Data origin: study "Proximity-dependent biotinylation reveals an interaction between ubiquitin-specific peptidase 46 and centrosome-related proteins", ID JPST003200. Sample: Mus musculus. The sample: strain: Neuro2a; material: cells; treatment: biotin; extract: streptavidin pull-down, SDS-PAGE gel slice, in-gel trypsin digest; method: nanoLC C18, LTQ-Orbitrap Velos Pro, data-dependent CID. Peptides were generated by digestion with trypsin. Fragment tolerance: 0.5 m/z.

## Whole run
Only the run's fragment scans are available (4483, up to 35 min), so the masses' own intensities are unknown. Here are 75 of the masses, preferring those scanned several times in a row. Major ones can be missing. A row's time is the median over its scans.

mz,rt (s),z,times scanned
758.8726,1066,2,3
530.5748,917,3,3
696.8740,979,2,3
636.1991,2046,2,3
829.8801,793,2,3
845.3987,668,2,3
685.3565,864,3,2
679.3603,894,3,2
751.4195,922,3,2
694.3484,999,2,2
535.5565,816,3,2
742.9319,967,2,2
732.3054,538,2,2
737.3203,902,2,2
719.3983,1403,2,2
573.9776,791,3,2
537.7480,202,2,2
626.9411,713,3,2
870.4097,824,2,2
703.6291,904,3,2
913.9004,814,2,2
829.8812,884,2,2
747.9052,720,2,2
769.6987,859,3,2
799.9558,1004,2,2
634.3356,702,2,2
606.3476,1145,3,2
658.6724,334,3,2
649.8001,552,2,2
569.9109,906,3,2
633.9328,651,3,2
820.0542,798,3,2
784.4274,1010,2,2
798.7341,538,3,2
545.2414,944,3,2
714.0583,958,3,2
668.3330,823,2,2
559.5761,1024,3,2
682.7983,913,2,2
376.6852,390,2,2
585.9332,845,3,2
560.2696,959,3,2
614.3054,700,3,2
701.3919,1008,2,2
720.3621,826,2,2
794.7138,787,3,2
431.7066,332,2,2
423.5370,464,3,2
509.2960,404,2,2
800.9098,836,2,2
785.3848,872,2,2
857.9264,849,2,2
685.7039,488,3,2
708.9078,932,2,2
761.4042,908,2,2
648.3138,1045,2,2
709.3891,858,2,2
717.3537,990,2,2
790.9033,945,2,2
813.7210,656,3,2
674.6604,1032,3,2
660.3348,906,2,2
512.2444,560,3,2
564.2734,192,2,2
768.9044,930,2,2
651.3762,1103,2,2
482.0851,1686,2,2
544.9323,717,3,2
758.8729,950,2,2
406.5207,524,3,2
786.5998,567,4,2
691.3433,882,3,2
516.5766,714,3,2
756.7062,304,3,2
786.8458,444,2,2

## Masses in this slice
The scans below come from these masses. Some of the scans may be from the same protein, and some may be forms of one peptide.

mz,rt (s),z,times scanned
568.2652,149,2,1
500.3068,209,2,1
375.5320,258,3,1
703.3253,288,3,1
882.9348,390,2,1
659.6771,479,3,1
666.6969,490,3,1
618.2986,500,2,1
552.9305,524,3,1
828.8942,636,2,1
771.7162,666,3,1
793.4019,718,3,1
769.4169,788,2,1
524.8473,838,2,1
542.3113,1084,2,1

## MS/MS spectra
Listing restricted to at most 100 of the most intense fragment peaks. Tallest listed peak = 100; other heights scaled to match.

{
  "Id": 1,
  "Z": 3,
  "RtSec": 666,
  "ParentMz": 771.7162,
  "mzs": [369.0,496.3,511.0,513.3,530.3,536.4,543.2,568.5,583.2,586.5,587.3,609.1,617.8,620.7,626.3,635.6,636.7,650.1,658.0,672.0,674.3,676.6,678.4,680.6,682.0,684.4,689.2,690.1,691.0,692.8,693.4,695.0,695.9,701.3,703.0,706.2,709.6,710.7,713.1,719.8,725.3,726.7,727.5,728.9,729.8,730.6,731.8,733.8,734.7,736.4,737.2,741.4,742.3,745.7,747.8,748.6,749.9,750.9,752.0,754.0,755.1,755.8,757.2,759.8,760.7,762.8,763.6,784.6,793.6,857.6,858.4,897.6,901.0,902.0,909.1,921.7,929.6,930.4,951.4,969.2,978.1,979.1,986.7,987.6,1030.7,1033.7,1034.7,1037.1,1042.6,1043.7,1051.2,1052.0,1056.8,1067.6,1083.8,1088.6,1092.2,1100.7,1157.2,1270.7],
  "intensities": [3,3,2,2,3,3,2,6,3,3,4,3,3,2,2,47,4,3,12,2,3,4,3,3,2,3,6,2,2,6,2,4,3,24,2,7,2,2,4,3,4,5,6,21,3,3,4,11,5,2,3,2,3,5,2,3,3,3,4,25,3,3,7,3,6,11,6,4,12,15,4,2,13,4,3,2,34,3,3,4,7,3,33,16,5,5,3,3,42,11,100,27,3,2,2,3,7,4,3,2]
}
Annotation: y6 (706.2), y13++ (728.9), y15++ +EQ (857.6), y16++ +S (901.0), y17++ +G (929.6), y18++ +N (986.7), y18+++ (658.0), y19++ +E (1051.2), y20+++ +V (733.8), a7 or y19+++ (701.3)
Possible peptides: {"IVENGSEQGTYDADKGIFTIR": "confident"}
From: Protein SHQ1 homolog (Shq1, Q7TMX5)

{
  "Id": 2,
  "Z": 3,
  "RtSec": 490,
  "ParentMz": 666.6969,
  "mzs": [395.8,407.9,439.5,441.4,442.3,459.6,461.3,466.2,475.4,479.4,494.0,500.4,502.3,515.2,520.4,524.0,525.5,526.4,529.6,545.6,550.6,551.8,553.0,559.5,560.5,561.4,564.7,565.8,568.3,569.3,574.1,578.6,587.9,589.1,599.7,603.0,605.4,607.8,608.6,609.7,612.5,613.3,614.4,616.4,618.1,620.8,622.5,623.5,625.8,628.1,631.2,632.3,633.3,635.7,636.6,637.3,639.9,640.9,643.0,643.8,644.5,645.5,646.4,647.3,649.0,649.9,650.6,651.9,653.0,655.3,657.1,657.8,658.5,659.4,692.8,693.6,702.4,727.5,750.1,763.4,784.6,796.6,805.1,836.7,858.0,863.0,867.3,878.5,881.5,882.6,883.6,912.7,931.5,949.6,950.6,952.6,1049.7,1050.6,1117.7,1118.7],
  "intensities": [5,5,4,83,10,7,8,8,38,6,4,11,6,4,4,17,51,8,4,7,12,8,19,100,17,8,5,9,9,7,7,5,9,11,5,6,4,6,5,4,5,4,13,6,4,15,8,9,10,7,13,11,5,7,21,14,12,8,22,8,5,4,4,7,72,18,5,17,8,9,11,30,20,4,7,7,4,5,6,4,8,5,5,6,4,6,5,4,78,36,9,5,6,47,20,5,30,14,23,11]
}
Annotation: y4 (500.4), y5 +N (614.4), y6 +I (727.5), y7 +G (784.6), y8 +P (881.5), y8++ (441.4), y9 +A (952.6), y10 +P (1049.7), y10++ (525.5), b7 (878.5), b8 +A (949.6), b8++ (475.4), b9++ +P (524.0), b10 +A (1117.7), b10++ (559.5), b11++ +P (607.8), b12++ +G (636.6), b16++ (863.0), b10-H2O++ (550.6), y8 M+1 (882.6), b8 M+1 (950.6), y10 M+1 (1050.6), b10 M+1 (1118.7)
Possible peptides: {"HQKIIEEAPAPGINPEVR": "confident"}
From: Methylcrotonoyl-CoA carboxylase subunit alpha, mitochondrial (Mccc1, Q99MR8)

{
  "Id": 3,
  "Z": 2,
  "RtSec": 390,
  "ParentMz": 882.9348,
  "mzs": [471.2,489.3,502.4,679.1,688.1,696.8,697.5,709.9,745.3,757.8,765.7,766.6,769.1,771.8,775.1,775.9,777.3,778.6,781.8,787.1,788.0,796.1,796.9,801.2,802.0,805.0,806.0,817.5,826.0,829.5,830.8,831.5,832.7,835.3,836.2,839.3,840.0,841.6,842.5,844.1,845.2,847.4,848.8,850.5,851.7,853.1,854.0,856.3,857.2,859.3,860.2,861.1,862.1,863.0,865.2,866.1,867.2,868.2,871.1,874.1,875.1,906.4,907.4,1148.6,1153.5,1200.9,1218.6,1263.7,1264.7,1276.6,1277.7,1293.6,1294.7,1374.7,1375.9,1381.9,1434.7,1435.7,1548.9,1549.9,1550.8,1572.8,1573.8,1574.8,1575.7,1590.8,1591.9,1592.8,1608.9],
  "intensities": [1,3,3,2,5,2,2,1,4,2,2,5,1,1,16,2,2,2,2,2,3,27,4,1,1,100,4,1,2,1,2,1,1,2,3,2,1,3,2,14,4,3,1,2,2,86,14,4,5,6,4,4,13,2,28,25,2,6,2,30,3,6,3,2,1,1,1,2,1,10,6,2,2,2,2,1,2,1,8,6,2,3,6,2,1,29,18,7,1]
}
Annotation: y4 (489.3), y12 (1548.9), y12++ (775.1), b4 (502.4), b7 +FQE (906.4), b10 +QLE (1276.6), b13 +SAR (1590.8), b13++ (796.1), y7-H2O (841.6), y11-H2O (1374.7), b13-H2O (1572.8), b13-NH3 (1573.8), precursor-H2O++ (874.1), b7 M+1 (907.4), b10 M+1 (1277.7), y11-H2O M+1 (1375.9), y12 M+1 (1549.9), b13-NH3 M+1 (1574.8), b13 M+1 (1591.9)
Possible peptides: {"SEREFQEQLESARR": "confident"}
From: Methylcrotonoyl-CoA carboxylase subunit alpha, mitochondrial (Mccc1, Q99MR8)

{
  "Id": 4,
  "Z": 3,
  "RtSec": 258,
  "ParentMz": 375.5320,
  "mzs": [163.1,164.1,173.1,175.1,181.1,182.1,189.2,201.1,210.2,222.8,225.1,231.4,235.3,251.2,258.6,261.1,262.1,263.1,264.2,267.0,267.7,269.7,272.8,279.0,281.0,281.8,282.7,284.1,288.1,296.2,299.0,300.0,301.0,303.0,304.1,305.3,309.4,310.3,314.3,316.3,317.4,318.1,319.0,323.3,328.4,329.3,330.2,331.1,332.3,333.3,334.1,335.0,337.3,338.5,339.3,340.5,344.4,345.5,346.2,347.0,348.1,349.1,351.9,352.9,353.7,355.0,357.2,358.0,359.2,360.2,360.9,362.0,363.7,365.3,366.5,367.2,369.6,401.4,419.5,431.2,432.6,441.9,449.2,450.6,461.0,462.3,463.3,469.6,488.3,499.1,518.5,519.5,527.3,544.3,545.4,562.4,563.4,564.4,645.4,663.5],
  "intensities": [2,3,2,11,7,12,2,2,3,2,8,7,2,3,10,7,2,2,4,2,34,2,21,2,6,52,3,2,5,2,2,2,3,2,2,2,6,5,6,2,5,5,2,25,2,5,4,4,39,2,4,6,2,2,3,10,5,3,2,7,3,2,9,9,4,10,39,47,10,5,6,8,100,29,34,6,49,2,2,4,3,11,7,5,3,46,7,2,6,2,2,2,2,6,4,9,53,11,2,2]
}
Annotation: y1 +R (175.1), y2 +L (288.1), y4 +SS (462.3), y5 +T (563.4), b2 +SH (225.1), b3 +H (362.0), b4 +S (449.2), b5 +L (562.4), b5++ (281.8), b6++ +T (332.3), y8-H2O++ (441.9), b4-H2O (431.2), b5-H2O++ (272.8), b6-H2O++ (323.3), precursor-H2O+++ (369.6), y4 M+1 (463.3), y5 M+1 (564.4)
Possible peptides: {"SHHSLTSSLR": "confident"}
From: Segment polarity protein dishevelled homolog DVL-3 (Dvl3, Q61062)

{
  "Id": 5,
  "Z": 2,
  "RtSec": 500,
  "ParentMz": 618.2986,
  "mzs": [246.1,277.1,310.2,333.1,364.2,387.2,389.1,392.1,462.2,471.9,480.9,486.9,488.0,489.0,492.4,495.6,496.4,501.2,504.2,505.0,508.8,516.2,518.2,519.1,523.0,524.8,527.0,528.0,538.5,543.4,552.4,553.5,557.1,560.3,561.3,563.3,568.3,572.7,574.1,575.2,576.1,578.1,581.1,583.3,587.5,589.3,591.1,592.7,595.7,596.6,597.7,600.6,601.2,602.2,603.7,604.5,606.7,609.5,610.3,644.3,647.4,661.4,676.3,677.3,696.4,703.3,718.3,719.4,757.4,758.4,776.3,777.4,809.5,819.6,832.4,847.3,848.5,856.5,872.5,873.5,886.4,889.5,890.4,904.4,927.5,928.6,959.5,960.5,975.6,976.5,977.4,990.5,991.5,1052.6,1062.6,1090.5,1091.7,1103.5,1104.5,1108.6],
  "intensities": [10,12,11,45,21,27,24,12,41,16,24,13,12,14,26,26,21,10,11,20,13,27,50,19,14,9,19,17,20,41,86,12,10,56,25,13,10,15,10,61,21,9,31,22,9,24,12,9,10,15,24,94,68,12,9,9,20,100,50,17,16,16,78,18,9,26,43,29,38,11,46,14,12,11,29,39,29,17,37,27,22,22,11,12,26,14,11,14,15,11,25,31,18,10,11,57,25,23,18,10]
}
Annotation: y5 (389.1), y6 +E (518.2), y7 +A (589.3), y8 +S (676.3), y10 +PV (872.5), y11 +S (959.5), b2 +YL (277.1), b3 +S (364.2), b5 +PV (560.3), b6 +S (647.4), b7 +A (718.3), b8 +E (847.3), b9 +G (904.4), b11 +AQ (1103.5), y6-NH3 (501.2), b9-H2O (886.4), precursor-H2O++ (609.5), y6 M+1 (519.1), b5 M+1 (561.3), y8 M+1 (677.3), b11 M+1 (1104.5)
Possible peptides: {"YLSPVSAEGAQGG": "confident"}
From: Methylcrotonoyl-CoA carboxylase subunit alpha, mitochondrial (Mccc1, Q99MR8)

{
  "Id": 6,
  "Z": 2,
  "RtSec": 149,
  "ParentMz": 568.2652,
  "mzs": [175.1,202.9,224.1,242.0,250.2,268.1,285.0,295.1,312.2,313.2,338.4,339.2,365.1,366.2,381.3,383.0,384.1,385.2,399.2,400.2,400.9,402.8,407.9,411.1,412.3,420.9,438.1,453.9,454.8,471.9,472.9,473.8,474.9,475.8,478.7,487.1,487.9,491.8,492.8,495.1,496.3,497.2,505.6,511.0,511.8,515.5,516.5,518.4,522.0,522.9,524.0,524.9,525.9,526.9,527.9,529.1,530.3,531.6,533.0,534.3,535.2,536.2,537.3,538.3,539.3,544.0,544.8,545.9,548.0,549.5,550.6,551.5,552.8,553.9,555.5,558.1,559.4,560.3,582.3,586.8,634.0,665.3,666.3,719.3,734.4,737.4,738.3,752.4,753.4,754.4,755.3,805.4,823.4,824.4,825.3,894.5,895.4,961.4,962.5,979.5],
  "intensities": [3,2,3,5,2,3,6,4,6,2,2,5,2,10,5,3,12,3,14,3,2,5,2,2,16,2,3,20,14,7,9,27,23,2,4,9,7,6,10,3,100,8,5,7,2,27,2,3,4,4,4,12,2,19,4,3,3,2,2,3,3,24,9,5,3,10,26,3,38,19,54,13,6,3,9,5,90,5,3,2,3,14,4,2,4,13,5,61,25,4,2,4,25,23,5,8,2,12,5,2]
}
Annotation: y1 +R (175.1), y2 +H (312.2), y3 +S (399.2), y4 +H (536.2), y5 +E (665.3), y6 +S (752.4), y7 +A (823.4), y7++ (412.3), y8 +A (894.5), y9++ +P (496.3), y10++ +G (524.9), b3 +SGP (242.0), b5 +AA (384.1), b8 +SEH (737.4), b10 +SH (961.4), y3-H2O (381.3), y4-H2O (518.4), y6-H2O (734.4), y7-H2O (805.4), b3-H2O (224.1), b5-H2O (366.2), b7-H2O (582.3), b8-H2O (719.3), precursor-H2O++ (559.4), b5 M+1 (385.2), y3 M+1 (400.2), y4 M+1 (537.3), y5 M+1 (666.3), b8 M+1 (738.3), y6 M+1 (753.4), y8 M+1 (895.4), b10 M+1 (962.5)
Possible peptides: {"SGPAASEHSHR": "confident"}
From: Segment polarity protein dishevelled homolog DVL-3 (Dvl3, Q61062)

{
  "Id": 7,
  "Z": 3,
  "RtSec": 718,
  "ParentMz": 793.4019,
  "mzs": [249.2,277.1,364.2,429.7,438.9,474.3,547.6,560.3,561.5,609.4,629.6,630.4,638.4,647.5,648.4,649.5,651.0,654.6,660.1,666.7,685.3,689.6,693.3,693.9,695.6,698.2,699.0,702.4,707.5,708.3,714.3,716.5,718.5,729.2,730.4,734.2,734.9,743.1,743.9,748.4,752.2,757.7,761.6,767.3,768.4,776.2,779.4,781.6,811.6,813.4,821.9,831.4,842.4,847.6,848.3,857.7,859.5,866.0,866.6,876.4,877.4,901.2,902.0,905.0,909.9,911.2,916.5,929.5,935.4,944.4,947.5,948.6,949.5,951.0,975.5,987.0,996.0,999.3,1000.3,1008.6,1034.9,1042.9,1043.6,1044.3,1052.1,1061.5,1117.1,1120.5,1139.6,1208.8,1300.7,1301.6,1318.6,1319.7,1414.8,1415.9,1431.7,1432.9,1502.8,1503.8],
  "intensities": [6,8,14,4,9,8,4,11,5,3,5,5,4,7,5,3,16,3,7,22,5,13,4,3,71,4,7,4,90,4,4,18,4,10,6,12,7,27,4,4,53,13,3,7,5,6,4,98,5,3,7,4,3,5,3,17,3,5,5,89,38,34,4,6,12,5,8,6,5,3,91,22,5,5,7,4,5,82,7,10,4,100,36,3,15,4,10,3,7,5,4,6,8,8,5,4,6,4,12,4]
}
Compared with scan 5, the neutral mass is about 1142.60 Da heavier. Shared peaks include that scan's b2, b3, b5, b6, b7 and b8.
Annotation: y7 (779.4), y8 +P (876.4), y8++ (438.9), y9 +A (947.5), y9++ (474.3), y13++ (638.4), y14++ +Q (702.4), y19++ (909.9), b2 +YL (277.1), b3 +S (364.2), b5 +PV (560.3), b6 +S (647.5), b7 +A (718.5), b8 +E (847.6), b10 +GA (975.5), b14 (1318.6), b15 +I (1431.7), b15++ (716.5), b16 +A (1502.8), b16++ (752.2), b18++ +PM (866.0), b19++ +T (916.5), y9-H2O (929.5), b14-NH3 (1301.6), b14-H2O++ (651.0), b15-H2O++ (707.5), b16-H2O++ (743.1), a2 (249.2), y8 M+1 (877.4), y9 M+1 (948.6), b15 M+1 (1432.9), b16 M+1 (1503.8)
Possible peptides: {"YLSPVSAEGAQGGTIAPMTGTIEK": "confident"}
From: Methylcrotonoyl-CoA carboxylase subunit alpha, mitochondrial (Mccc1, Q99MR8)

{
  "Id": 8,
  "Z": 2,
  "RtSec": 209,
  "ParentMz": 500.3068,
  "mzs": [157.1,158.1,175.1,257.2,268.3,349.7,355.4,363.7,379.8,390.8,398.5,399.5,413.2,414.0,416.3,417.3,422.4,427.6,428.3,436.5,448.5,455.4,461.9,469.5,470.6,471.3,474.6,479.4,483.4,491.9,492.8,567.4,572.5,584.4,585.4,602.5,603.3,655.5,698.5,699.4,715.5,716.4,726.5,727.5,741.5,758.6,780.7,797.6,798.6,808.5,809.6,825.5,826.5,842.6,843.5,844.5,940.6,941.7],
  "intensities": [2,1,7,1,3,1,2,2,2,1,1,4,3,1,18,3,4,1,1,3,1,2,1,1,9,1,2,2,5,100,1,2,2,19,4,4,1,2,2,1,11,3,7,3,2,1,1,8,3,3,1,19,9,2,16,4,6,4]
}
Annotation: y1 +R (175.1), y4 +AAV (416.3), y6 +GE (602.5), y7 +L (715.5), y8 +K (843.5), y8++ (422.4), b5 (584.4), b7 +AA (726.5), b8 +V (825.5), b2-NH3 (268.3), b5-NH3 (567.4), b8-NH3 (808.5), a8 (797.6), y4 M+1 (417.3), y6 M+1 (603.3), y7 M+1 (716.4), b7 M+1 (727.5), b8-NH3 M+1 (809.6), y8 M+1 (844.5)
Possible peptides: {"RKLGEAAVR": "confident"}
From: Methylcrotonoyl-CoA carboxylase subunit alpha, mitochondrial (Mccc1, Q99MR8)

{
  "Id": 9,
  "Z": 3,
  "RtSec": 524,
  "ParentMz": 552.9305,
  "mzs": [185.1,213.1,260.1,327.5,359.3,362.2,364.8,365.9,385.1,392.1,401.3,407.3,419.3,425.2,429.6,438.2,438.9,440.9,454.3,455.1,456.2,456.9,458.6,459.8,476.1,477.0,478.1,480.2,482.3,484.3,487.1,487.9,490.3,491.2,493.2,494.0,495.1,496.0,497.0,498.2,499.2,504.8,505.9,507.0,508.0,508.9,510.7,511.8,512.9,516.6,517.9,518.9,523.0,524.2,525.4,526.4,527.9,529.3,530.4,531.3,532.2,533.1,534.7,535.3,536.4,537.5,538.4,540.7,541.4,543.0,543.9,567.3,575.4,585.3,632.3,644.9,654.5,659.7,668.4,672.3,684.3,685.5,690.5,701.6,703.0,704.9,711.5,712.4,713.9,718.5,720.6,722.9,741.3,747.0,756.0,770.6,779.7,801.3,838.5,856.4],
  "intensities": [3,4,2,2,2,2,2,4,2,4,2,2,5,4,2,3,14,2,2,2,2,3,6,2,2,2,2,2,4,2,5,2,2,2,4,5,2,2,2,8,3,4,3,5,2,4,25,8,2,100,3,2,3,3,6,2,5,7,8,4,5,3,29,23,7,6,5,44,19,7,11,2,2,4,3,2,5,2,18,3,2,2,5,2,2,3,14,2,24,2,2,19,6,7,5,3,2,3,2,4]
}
Annotation: y2 +LK (260.1), y5 +C(+57.02)TY (684.3), y6 +G (741.3), y7 +D (856.4), y13++ (722.9), b2 +VL (213.1), b4 +GD (385.1), b5 +L (498.2), b6 +S (585.3), b7 +S (672.3), b8 +E (801.3), y13-H2O++ (713.9), b5 M+1 (499.2)
Possible peptides: {"VLGDLSSEDGC(+57.02)TYLK": "confident"}
From: Methylcrotonoyl-CoA carboxylase subunit alpha, mitochondrial (Mccc1, Q99MR8)

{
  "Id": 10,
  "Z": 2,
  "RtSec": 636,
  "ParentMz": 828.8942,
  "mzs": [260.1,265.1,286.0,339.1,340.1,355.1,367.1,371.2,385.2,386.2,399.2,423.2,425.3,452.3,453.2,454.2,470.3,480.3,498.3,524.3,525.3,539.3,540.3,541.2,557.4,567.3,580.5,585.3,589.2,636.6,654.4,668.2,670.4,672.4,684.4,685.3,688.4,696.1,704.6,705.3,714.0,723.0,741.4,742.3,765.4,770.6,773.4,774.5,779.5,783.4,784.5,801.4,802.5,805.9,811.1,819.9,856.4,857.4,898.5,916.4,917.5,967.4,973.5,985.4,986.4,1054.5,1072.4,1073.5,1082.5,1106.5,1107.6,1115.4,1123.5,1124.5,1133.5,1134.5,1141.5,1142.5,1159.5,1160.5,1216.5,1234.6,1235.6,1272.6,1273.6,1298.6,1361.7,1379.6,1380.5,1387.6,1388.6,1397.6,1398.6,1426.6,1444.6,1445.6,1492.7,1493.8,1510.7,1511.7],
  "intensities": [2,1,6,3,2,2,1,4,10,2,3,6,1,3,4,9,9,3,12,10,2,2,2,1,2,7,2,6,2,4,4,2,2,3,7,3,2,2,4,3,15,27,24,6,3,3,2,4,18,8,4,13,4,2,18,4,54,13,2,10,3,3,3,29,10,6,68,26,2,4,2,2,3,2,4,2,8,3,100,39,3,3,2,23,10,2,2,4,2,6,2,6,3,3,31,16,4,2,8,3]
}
The same neutral mass as scan 9, at another charge, but 2 min later. The peaks in common include scan 9's b6, b7, b8, y2, y5, y6, y7 and y13++.
Annotation: y2 +LK (260.1), y3 +Y (423.2), y4 +T (524.3), y5 +C(+57.02) (684.4), y6 +G (741.4), y7 +D (856.4), y8 +E (985.4), y9 +S (1072.4), y10 +S (1159.5), y11 +L (1272.6), y12 +D (1387.6), y13 +G (1444.6), y13++ (723.0), y14++ +L (779.5), b4 (385.2), b5 +L (498.3), b6 +S (585.3), b7 +S (672.4), b8 +E (801.4), b9 +D (916.4), b10 +G (973.5), b11 +C(+57.02) (1133.5), b12 +T (1234.6), b13 +Y (1397.6), b14 +L (1510.7), y8-H2O (967.4), y9-H2O (1054.5), y10-H2O (1141.5), y13-H2O (1426.6), y13-H2O++ (714.0), b4-H2O (367.1), b5-H2O (480.3), b6-H2O (567.3), b7-H2O (654.4), b8-H2O (783.4), b9-H2O (898.5), b12-H2O (1216.5), b13-H2O (1379.6), b14-H2O (1492.7), a5 (470.3), precursor-H2O++ (819.9), b4 M+1 (386.2), y4 M+1 (525.3), y5 M+1 (685.3), y6 M+1 (742.3), b8-H2O M+1 (784.5), b8 M+1 (802.5), y7 M+1 (857.4), b9 M+1 (917.5), y8 M+1 (986.4), y9 M+1 (1073.5), b11 M+1 (1134.5), y10 M+1 (1160.5), b12 M+1 (1235.6), y11 M+1 (1273.6), b13-H2O M+1 (1380.5), y12 M+1 (1388.6), b13 M+1 (1398.6), y13 M+1 (1445.6), b14-H2O M+1 (1493.8), b14 M+1 (1511.7)
Possible peptides: {"VLGDLSSEDGC(+57.02)TYLK": "confident"}
From: Methylcrotonoyl-CoA carboxylase subunit alpha, mitochondrial (Mccc1, Q99MR8)

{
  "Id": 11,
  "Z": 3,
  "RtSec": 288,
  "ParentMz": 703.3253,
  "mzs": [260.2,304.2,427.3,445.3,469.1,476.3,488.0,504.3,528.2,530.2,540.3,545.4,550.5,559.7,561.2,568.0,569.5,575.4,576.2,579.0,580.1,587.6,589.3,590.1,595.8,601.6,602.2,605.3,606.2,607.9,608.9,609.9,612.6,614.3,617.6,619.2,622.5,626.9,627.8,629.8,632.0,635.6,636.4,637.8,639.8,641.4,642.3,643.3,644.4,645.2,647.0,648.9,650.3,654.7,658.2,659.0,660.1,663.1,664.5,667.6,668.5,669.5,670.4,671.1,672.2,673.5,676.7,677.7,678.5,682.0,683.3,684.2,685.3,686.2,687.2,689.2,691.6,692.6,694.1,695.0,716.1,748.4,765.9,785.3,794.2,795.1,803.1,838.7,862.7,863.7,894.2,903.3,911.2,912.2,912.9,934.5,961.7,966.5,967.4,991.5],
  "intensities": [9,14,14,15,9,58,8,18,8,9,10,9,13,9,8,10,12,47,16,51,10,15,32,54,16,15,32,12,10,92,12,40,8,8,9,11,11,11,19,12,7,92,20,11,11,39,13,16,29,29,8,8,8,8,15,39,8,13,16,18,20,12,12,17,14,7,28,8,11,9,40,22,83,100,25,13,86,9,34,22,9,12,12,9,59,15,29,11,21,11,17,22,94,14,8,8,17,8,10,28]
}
Annotation: y2 +ER (304.2), y4 +AE (504.3), y5 +D (619.2), y6 +E (748.4), y8 +SV (934.5), y9 +G (991.5), y14++ (716.1), y16++ +GV (794.2), y17+++ +H (575.4), y18++ +P (911.2), y19++ +T (961.7), y19+++ (641.4), b7 (678.5), b17++ (803.1), b20++ +AEE (967.4), b6-H2O (561.2), a3 (260.2), a7 (650.3), y18+++ or y11++ (607.9)
Possible peptides: {"VSTPHGVSAGSHGSVEDAEER": "confident"}
From: Protein SHQ1 homolog (Shq1, Q7TMX5)

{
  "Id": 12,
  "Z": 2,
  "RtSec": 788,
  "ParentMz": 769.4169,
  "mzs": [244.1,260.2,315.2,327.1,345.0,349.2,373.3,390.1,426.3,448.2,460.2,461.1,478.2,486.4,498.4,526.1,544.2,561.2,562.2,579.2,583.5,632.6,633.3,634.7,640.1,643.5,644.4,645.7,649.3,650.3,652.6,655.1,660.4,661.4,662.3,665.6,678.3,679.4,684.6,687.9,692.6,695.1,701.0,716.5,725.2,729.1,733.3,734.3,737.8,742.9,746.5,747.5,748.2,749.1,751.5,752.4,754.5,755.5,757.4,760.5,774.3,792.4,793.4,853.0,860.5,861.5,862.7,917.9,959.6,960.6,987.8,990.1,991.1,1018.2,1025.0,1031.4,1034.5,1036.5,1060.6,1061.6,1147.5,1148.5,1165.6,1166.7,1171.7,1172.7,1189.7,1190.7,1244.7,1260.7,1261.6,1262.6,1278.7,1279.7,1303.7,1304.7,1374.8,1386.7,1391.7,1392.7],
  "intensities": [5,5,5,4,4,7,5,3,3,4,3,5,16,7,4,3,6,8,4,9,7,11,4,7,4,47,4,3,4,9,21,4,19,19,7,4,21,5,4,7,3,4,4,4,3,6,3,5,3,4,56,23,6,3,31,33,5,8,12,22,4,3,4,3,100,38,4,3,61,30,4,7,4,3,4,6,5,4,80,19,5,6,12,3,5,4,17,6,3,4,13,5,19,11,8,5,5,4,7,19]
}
Annotation: y2 +IK (260.2), y3 +I (373.3), y4 +L (486.4), y5 +Y (649.3), y6 +P (746.5), y7 +N (860.5), y8 +V (959.6), y9 +T (1060.6), y10 +E (1189.7), y11 +N (1303.7), y11++ (652.6), b3 +YAN (349.2), b4 +E (478.2), b5 +T (579.2), b6 +V (678.3), b7 +N (792.4), b10 +PYL (1165.6), b11 +I (1278.7), b12 +I (1391.7), y10-H2O (1171.7), y11-H2O++ (643.5), b4-H2O (460.2), b4-NH3 (461.1), b5-H2O (561.2), b6-H2O (660.4), b6-NH3 (661.4), b7-H2O (774.3), b9-H2O (1034.5), b10-H2O (1147.5), b10-NH3 (1148.5), b11-H2O (1260.7), b11-NH3 (1261.6), a6 (650.3), precursor-H2O++ (760.5), b6-NH3 M+1 (662.3), b6 M+1 (679.4), y6 M+1 (747.5), y7 M+1 (861.5), y8 M+1 (960.6), y9 M+1 (1061.6), b10 M+1 (1166.7), y10 M+1 (1190.7), b11-NH3 M+1 (1262.6), b11 M+1 (1279.7), y11 M+1 (1304.7)
Possible peptides: {"YANETVNPYLIIK": "confident"}
From: Calpain-6 (Capn6, O35646)

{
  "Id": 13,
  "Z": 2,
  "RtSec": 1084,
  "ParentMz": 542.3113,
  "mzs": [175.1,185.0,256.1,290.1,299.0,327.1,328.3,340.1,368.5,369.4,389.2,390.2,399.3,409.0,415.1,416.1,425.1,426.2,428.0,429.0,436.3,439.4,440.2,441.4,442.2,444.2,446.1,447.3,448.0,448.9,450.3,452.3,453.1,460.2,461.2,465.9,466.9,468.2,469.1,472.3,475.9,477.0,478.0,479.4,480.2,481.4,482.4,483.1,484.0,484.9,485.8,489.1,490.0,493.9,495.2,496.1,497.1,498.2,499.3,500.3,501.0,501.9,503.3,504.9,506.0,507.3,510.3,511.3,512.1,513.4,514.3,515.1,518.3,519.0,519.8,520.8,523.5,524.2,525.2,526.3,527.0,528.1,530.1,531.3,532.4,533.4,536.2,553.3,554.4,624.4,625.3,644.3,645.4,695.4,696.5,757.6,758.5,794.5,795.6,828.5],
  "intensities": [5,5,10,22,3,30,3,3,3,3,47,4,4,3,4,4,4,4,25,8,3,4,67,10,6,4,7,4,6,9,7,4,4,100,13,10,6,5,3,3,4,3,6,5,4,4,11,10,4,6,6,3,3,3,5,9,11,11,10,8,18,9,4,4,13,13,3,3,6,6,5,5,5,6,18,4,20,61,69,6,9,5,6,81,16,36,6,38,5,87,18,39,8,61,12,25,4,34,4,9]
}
Annotation: y1 +R (175.1), y2 +D (290.1), y3 +V (389.2), y4 +A (460.2), y5 +A (531.3), y6 +L (644.3), y8 +AL (828.5), b3 +(+42.01)-AAA (256.1), b4 +A (327.1), b5 +L (440.2), b6 +L (553.3), b7 +A (624.4), b8 +A (695.4), b9 +V (794.5), precursor-H2O++ (533.4), y3 M+1 (390.2), b5 M+1 (441.4), y4 M+1 (461.2), y5 M+1 (532.4), b6 M+1 (554.4), b7 M+1 (625.3), y6 M+1 (645.4), b8 M+1 (696.5), b9 M+1 (795.6)
Possible peptides: {"(+42.01)-AAAALLAAVDR": "confident"}
From: Methylcrotonoyl-CoA carboxylase subunit alpha, mitochondrial (Mccc1, Q99MR8)

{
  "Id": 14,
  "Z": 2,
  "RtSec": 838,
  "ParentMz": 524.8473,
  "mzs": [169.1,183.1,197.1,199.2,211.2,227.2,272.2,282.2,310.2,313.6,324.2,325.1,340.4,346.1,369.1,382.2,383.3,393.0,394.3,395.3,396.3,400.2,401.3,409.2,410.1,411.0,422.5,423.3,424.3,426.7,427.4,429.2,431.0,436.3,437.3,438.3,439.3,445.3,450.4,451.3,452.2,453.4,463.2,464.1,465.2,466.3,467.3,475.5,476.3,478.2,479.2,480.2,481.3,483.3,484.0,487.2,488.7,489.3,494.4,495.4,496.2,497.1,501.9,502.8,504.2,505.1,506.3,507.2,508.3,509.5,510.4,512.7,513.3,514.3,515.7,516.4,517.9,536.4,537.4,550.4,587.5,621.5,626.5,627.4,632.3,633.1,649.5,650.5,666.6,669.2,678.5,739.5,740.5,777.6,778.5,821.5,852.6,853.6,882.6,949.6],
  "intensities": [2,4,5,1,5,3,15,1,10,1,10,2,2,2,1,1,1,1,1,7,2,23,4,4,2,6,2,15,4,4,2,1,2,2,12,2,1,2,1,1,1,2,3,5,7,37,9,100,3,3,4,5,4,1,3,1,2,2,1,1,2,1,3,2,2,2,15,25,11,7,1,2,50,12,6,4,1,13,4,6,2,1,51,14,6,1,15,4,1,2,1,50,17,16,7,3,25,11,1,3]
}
Annotation: y2 +PR (272.2), y3 +Q (400.2), y4 +L (513.3), y5 +L (626.5), y6 +L (739.5), y7 +I (852.6), y8 +P (949.6), y8++ (475.5), b2 +VP (197.1), b3 +I (310.2), b4 +L (423.3), b5 +L (536.4), b6 +L (649.5), b7 +Q (777.6), a2 (169.1), a4 (395.3), y3 M+1 (401.3), b4 M+1 (424.3), y4 M+1 (514.3), b5 M+1 (537.4), y5 M+1 (627.4), b6 M+1 (650.5), y6 M+1 (740.5), b7 M+1 (778.5), y7 M+1 (853.6)
Possible peptides: {"VPILLLQPR": "confident"}
From: Methylcrotonoyl-CoA carboxylase subunit alpha, mitochondrial (Mccc1, Q99MR8)

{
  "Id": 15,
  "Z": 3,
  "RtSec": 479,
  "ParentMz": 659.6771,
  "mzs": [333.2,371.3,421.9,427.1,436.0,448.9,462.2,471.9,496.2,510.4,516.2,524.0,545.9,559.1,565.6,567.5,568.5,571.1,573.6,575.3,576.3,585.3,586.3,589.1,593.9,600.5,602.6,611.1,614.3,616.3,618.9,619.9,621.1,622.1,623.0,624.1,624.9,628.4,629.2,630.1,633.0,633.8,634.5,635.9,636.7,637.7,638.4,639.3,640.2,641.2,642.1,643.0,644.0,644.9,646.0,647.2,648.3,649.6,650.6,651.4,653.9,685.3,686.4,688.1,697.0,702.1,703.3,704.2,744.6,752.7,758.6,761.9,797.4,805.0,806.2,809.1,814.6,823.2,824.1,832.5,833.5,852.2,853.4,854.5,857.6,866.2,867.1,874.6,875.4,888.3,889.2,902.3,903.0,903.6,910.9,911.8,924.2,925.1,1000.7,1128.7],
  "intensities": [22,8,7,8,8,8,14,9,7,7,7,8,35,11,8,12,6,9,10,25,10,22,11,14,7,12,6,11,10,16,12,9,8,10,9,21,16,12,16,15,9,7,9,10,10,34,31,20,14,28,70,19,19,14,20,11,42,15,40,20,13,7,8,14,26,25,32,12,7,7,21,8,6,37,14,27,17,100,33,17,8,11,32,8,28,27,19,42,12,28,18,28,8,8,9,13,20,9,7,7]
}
Annotation: y3 +SAR (333.2), y4 +E (462.2), y5 +L (575.3), y6 +Q (703.3), y7 +E (832.5), y10++ +EFQ (618.9), y11++ +R (697.0), y13++ +SE (805.0), b5 (585.3), b6++ +R (371.3), b7++ +E (436.0), b9++ +FQ (573.6), b10++ +E (637.7), b11++ +Q (702.1), b12++ +L (758.6), b13++ +E (823.2), y6-H2O (685.3), b7-NH3 (853.4), precursor-H2O+++ (653.9), y5 M+1 (576.3), b5 M+1 (586.3), y6 M+1 (704.2), y7 M+1 (833.5), b7-NH3 M+1 (854.5)
Possible peptides: {"IVRSEREFQEQLESAR": "confident"}
From: Methylcrotonoyl-CoA carboxylase subunit alpha, mitochondrial (Mccc1, Q99MR8)

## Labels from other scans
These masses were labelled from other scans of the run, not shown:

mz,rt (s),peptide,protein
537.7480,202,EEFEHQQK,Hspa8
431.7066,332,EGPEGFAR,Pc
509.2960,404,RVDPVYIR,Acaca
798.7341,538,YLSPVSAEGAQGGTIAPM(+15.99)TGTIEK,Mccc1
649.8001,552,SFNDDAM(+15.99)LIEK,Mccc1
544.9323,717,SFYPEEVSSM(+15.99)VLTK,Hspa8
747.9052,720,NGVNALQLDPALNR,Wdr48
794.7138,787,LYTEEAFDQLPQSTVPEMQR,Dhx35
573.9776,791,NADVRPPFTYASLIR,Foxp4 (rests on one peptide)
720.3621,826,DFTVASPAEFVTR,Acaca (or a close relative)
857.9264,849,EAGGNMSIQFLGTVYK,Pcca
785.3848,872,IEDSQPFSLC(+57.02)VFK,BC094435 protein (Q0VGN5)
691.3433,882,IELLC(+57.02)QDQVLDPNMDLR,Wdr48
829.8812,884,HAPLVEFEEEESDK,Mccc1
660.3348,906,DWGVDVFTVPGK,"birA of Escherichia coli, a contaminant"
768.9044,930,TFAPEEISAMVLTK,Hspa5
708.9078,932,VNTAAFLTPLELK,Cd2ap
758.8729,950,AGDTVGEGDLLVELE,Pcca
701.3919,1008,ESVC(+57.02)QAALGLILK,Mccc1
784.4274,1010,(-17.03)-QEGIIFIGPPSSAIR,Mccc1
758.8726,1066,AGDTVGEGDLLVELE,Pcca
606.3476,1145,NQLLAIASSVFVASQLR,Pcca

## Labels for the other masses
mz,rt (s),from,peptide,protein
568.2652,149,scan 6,SGPAASEHSHR,Dvl3
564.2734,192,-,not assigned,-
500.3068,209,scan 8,RKLGEAAVR,Mccc1
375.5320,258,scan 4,SHHSLTSSLR,Dvl3
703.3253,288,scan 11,VSTPHGVSAGSHGSVEDAEER,Shq1
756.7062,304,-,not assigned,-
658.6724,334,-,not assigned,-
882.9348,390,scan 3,SEREFQEQLESARR,Mccc1
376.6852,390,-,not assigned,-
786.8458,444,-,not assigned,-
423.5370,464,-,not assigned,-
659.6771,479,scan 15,IVRSEREFQEQLESAR,Mccc1
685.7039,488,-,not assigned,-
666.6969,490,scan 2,HQKIIEEAPAPGINPEVR,Mccc1
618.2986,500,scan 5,YLSPVSAEGAQGG,Mccc1
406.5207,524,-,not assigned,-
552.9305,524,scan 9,VLGDLSSEDGC(+57.02)TYLK,Mccc1
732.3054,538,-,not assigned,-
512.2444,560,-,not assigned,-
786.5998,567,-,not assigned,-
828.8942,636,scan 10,VLGDLSSEDGC(+57.02)TYLK,Mccc1
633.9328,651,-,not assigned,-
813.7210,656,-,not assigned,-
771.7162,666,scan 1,IVENGSEQGTYDADKGIFTIR,Shq1
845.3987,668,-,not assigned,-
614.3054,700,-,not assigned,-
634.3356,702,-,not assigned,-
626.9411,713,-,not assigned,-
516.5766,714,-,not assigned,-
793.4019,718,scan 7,YLSPVSAEGAQGGTIAPMTGTIEK,Mccc1
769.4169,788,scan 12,YANETVNPYLIIK,Capn6
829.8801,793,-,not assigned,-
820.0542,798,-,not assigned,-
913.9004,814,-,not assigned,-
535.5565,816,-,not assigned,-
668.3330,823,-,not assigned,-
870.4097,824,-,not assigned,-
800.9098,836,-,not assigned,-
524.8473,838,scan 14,VPILLLQPR,Mccc1
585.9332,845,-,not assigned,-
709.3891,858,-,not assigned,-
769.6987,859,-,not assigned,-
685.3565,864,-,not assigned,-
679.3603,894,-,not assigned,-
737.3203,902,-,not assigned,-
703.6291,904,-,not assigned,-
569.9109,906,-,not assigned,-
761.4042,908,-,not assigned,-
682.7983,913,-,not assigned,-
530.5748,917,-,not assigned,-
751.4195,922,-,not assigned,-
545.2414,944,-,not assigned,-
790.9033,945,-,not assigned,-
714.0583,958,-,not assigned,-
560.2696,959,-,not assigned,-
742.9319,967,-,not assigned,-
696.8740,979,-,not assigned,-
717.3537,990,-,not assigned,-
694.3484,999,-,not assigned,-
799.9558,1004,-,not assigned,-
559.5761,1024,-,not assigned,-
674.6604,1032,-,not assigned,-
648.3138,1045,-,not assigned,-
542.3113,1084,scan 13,(+42.01)-AAAALLAAVDR,Mccc1
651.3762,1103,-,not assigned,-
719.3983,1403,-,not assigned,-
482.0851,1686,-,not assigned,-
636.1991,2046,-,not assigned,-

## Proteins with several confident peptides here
- Scans 1 and 11: 2 peptides of Protein SHQ1 homolog (Shq1, Q7TMX5). These scans cover residues 55-75 and 543-563 of its 569 residues.
- Scans 2, 3, 5, 7, 8, 9, 10, 13, 14 and 15: 9 peptides of Methylcrotonoyl-CoA carboxylase subunit alpha, mitochondrial (Mccc1, Q99MR8). These scans cover residues 2-12, 18-26, 213-229, 278-304, 581-595 and 632-655 of its 717 residues.
- Scans 4 and 6: 2 peptides of Segment polarity protein dishevelled homolog DVL-3 (Dvl3, Q61062). These scans cover residues 625-645 of its 716 residues.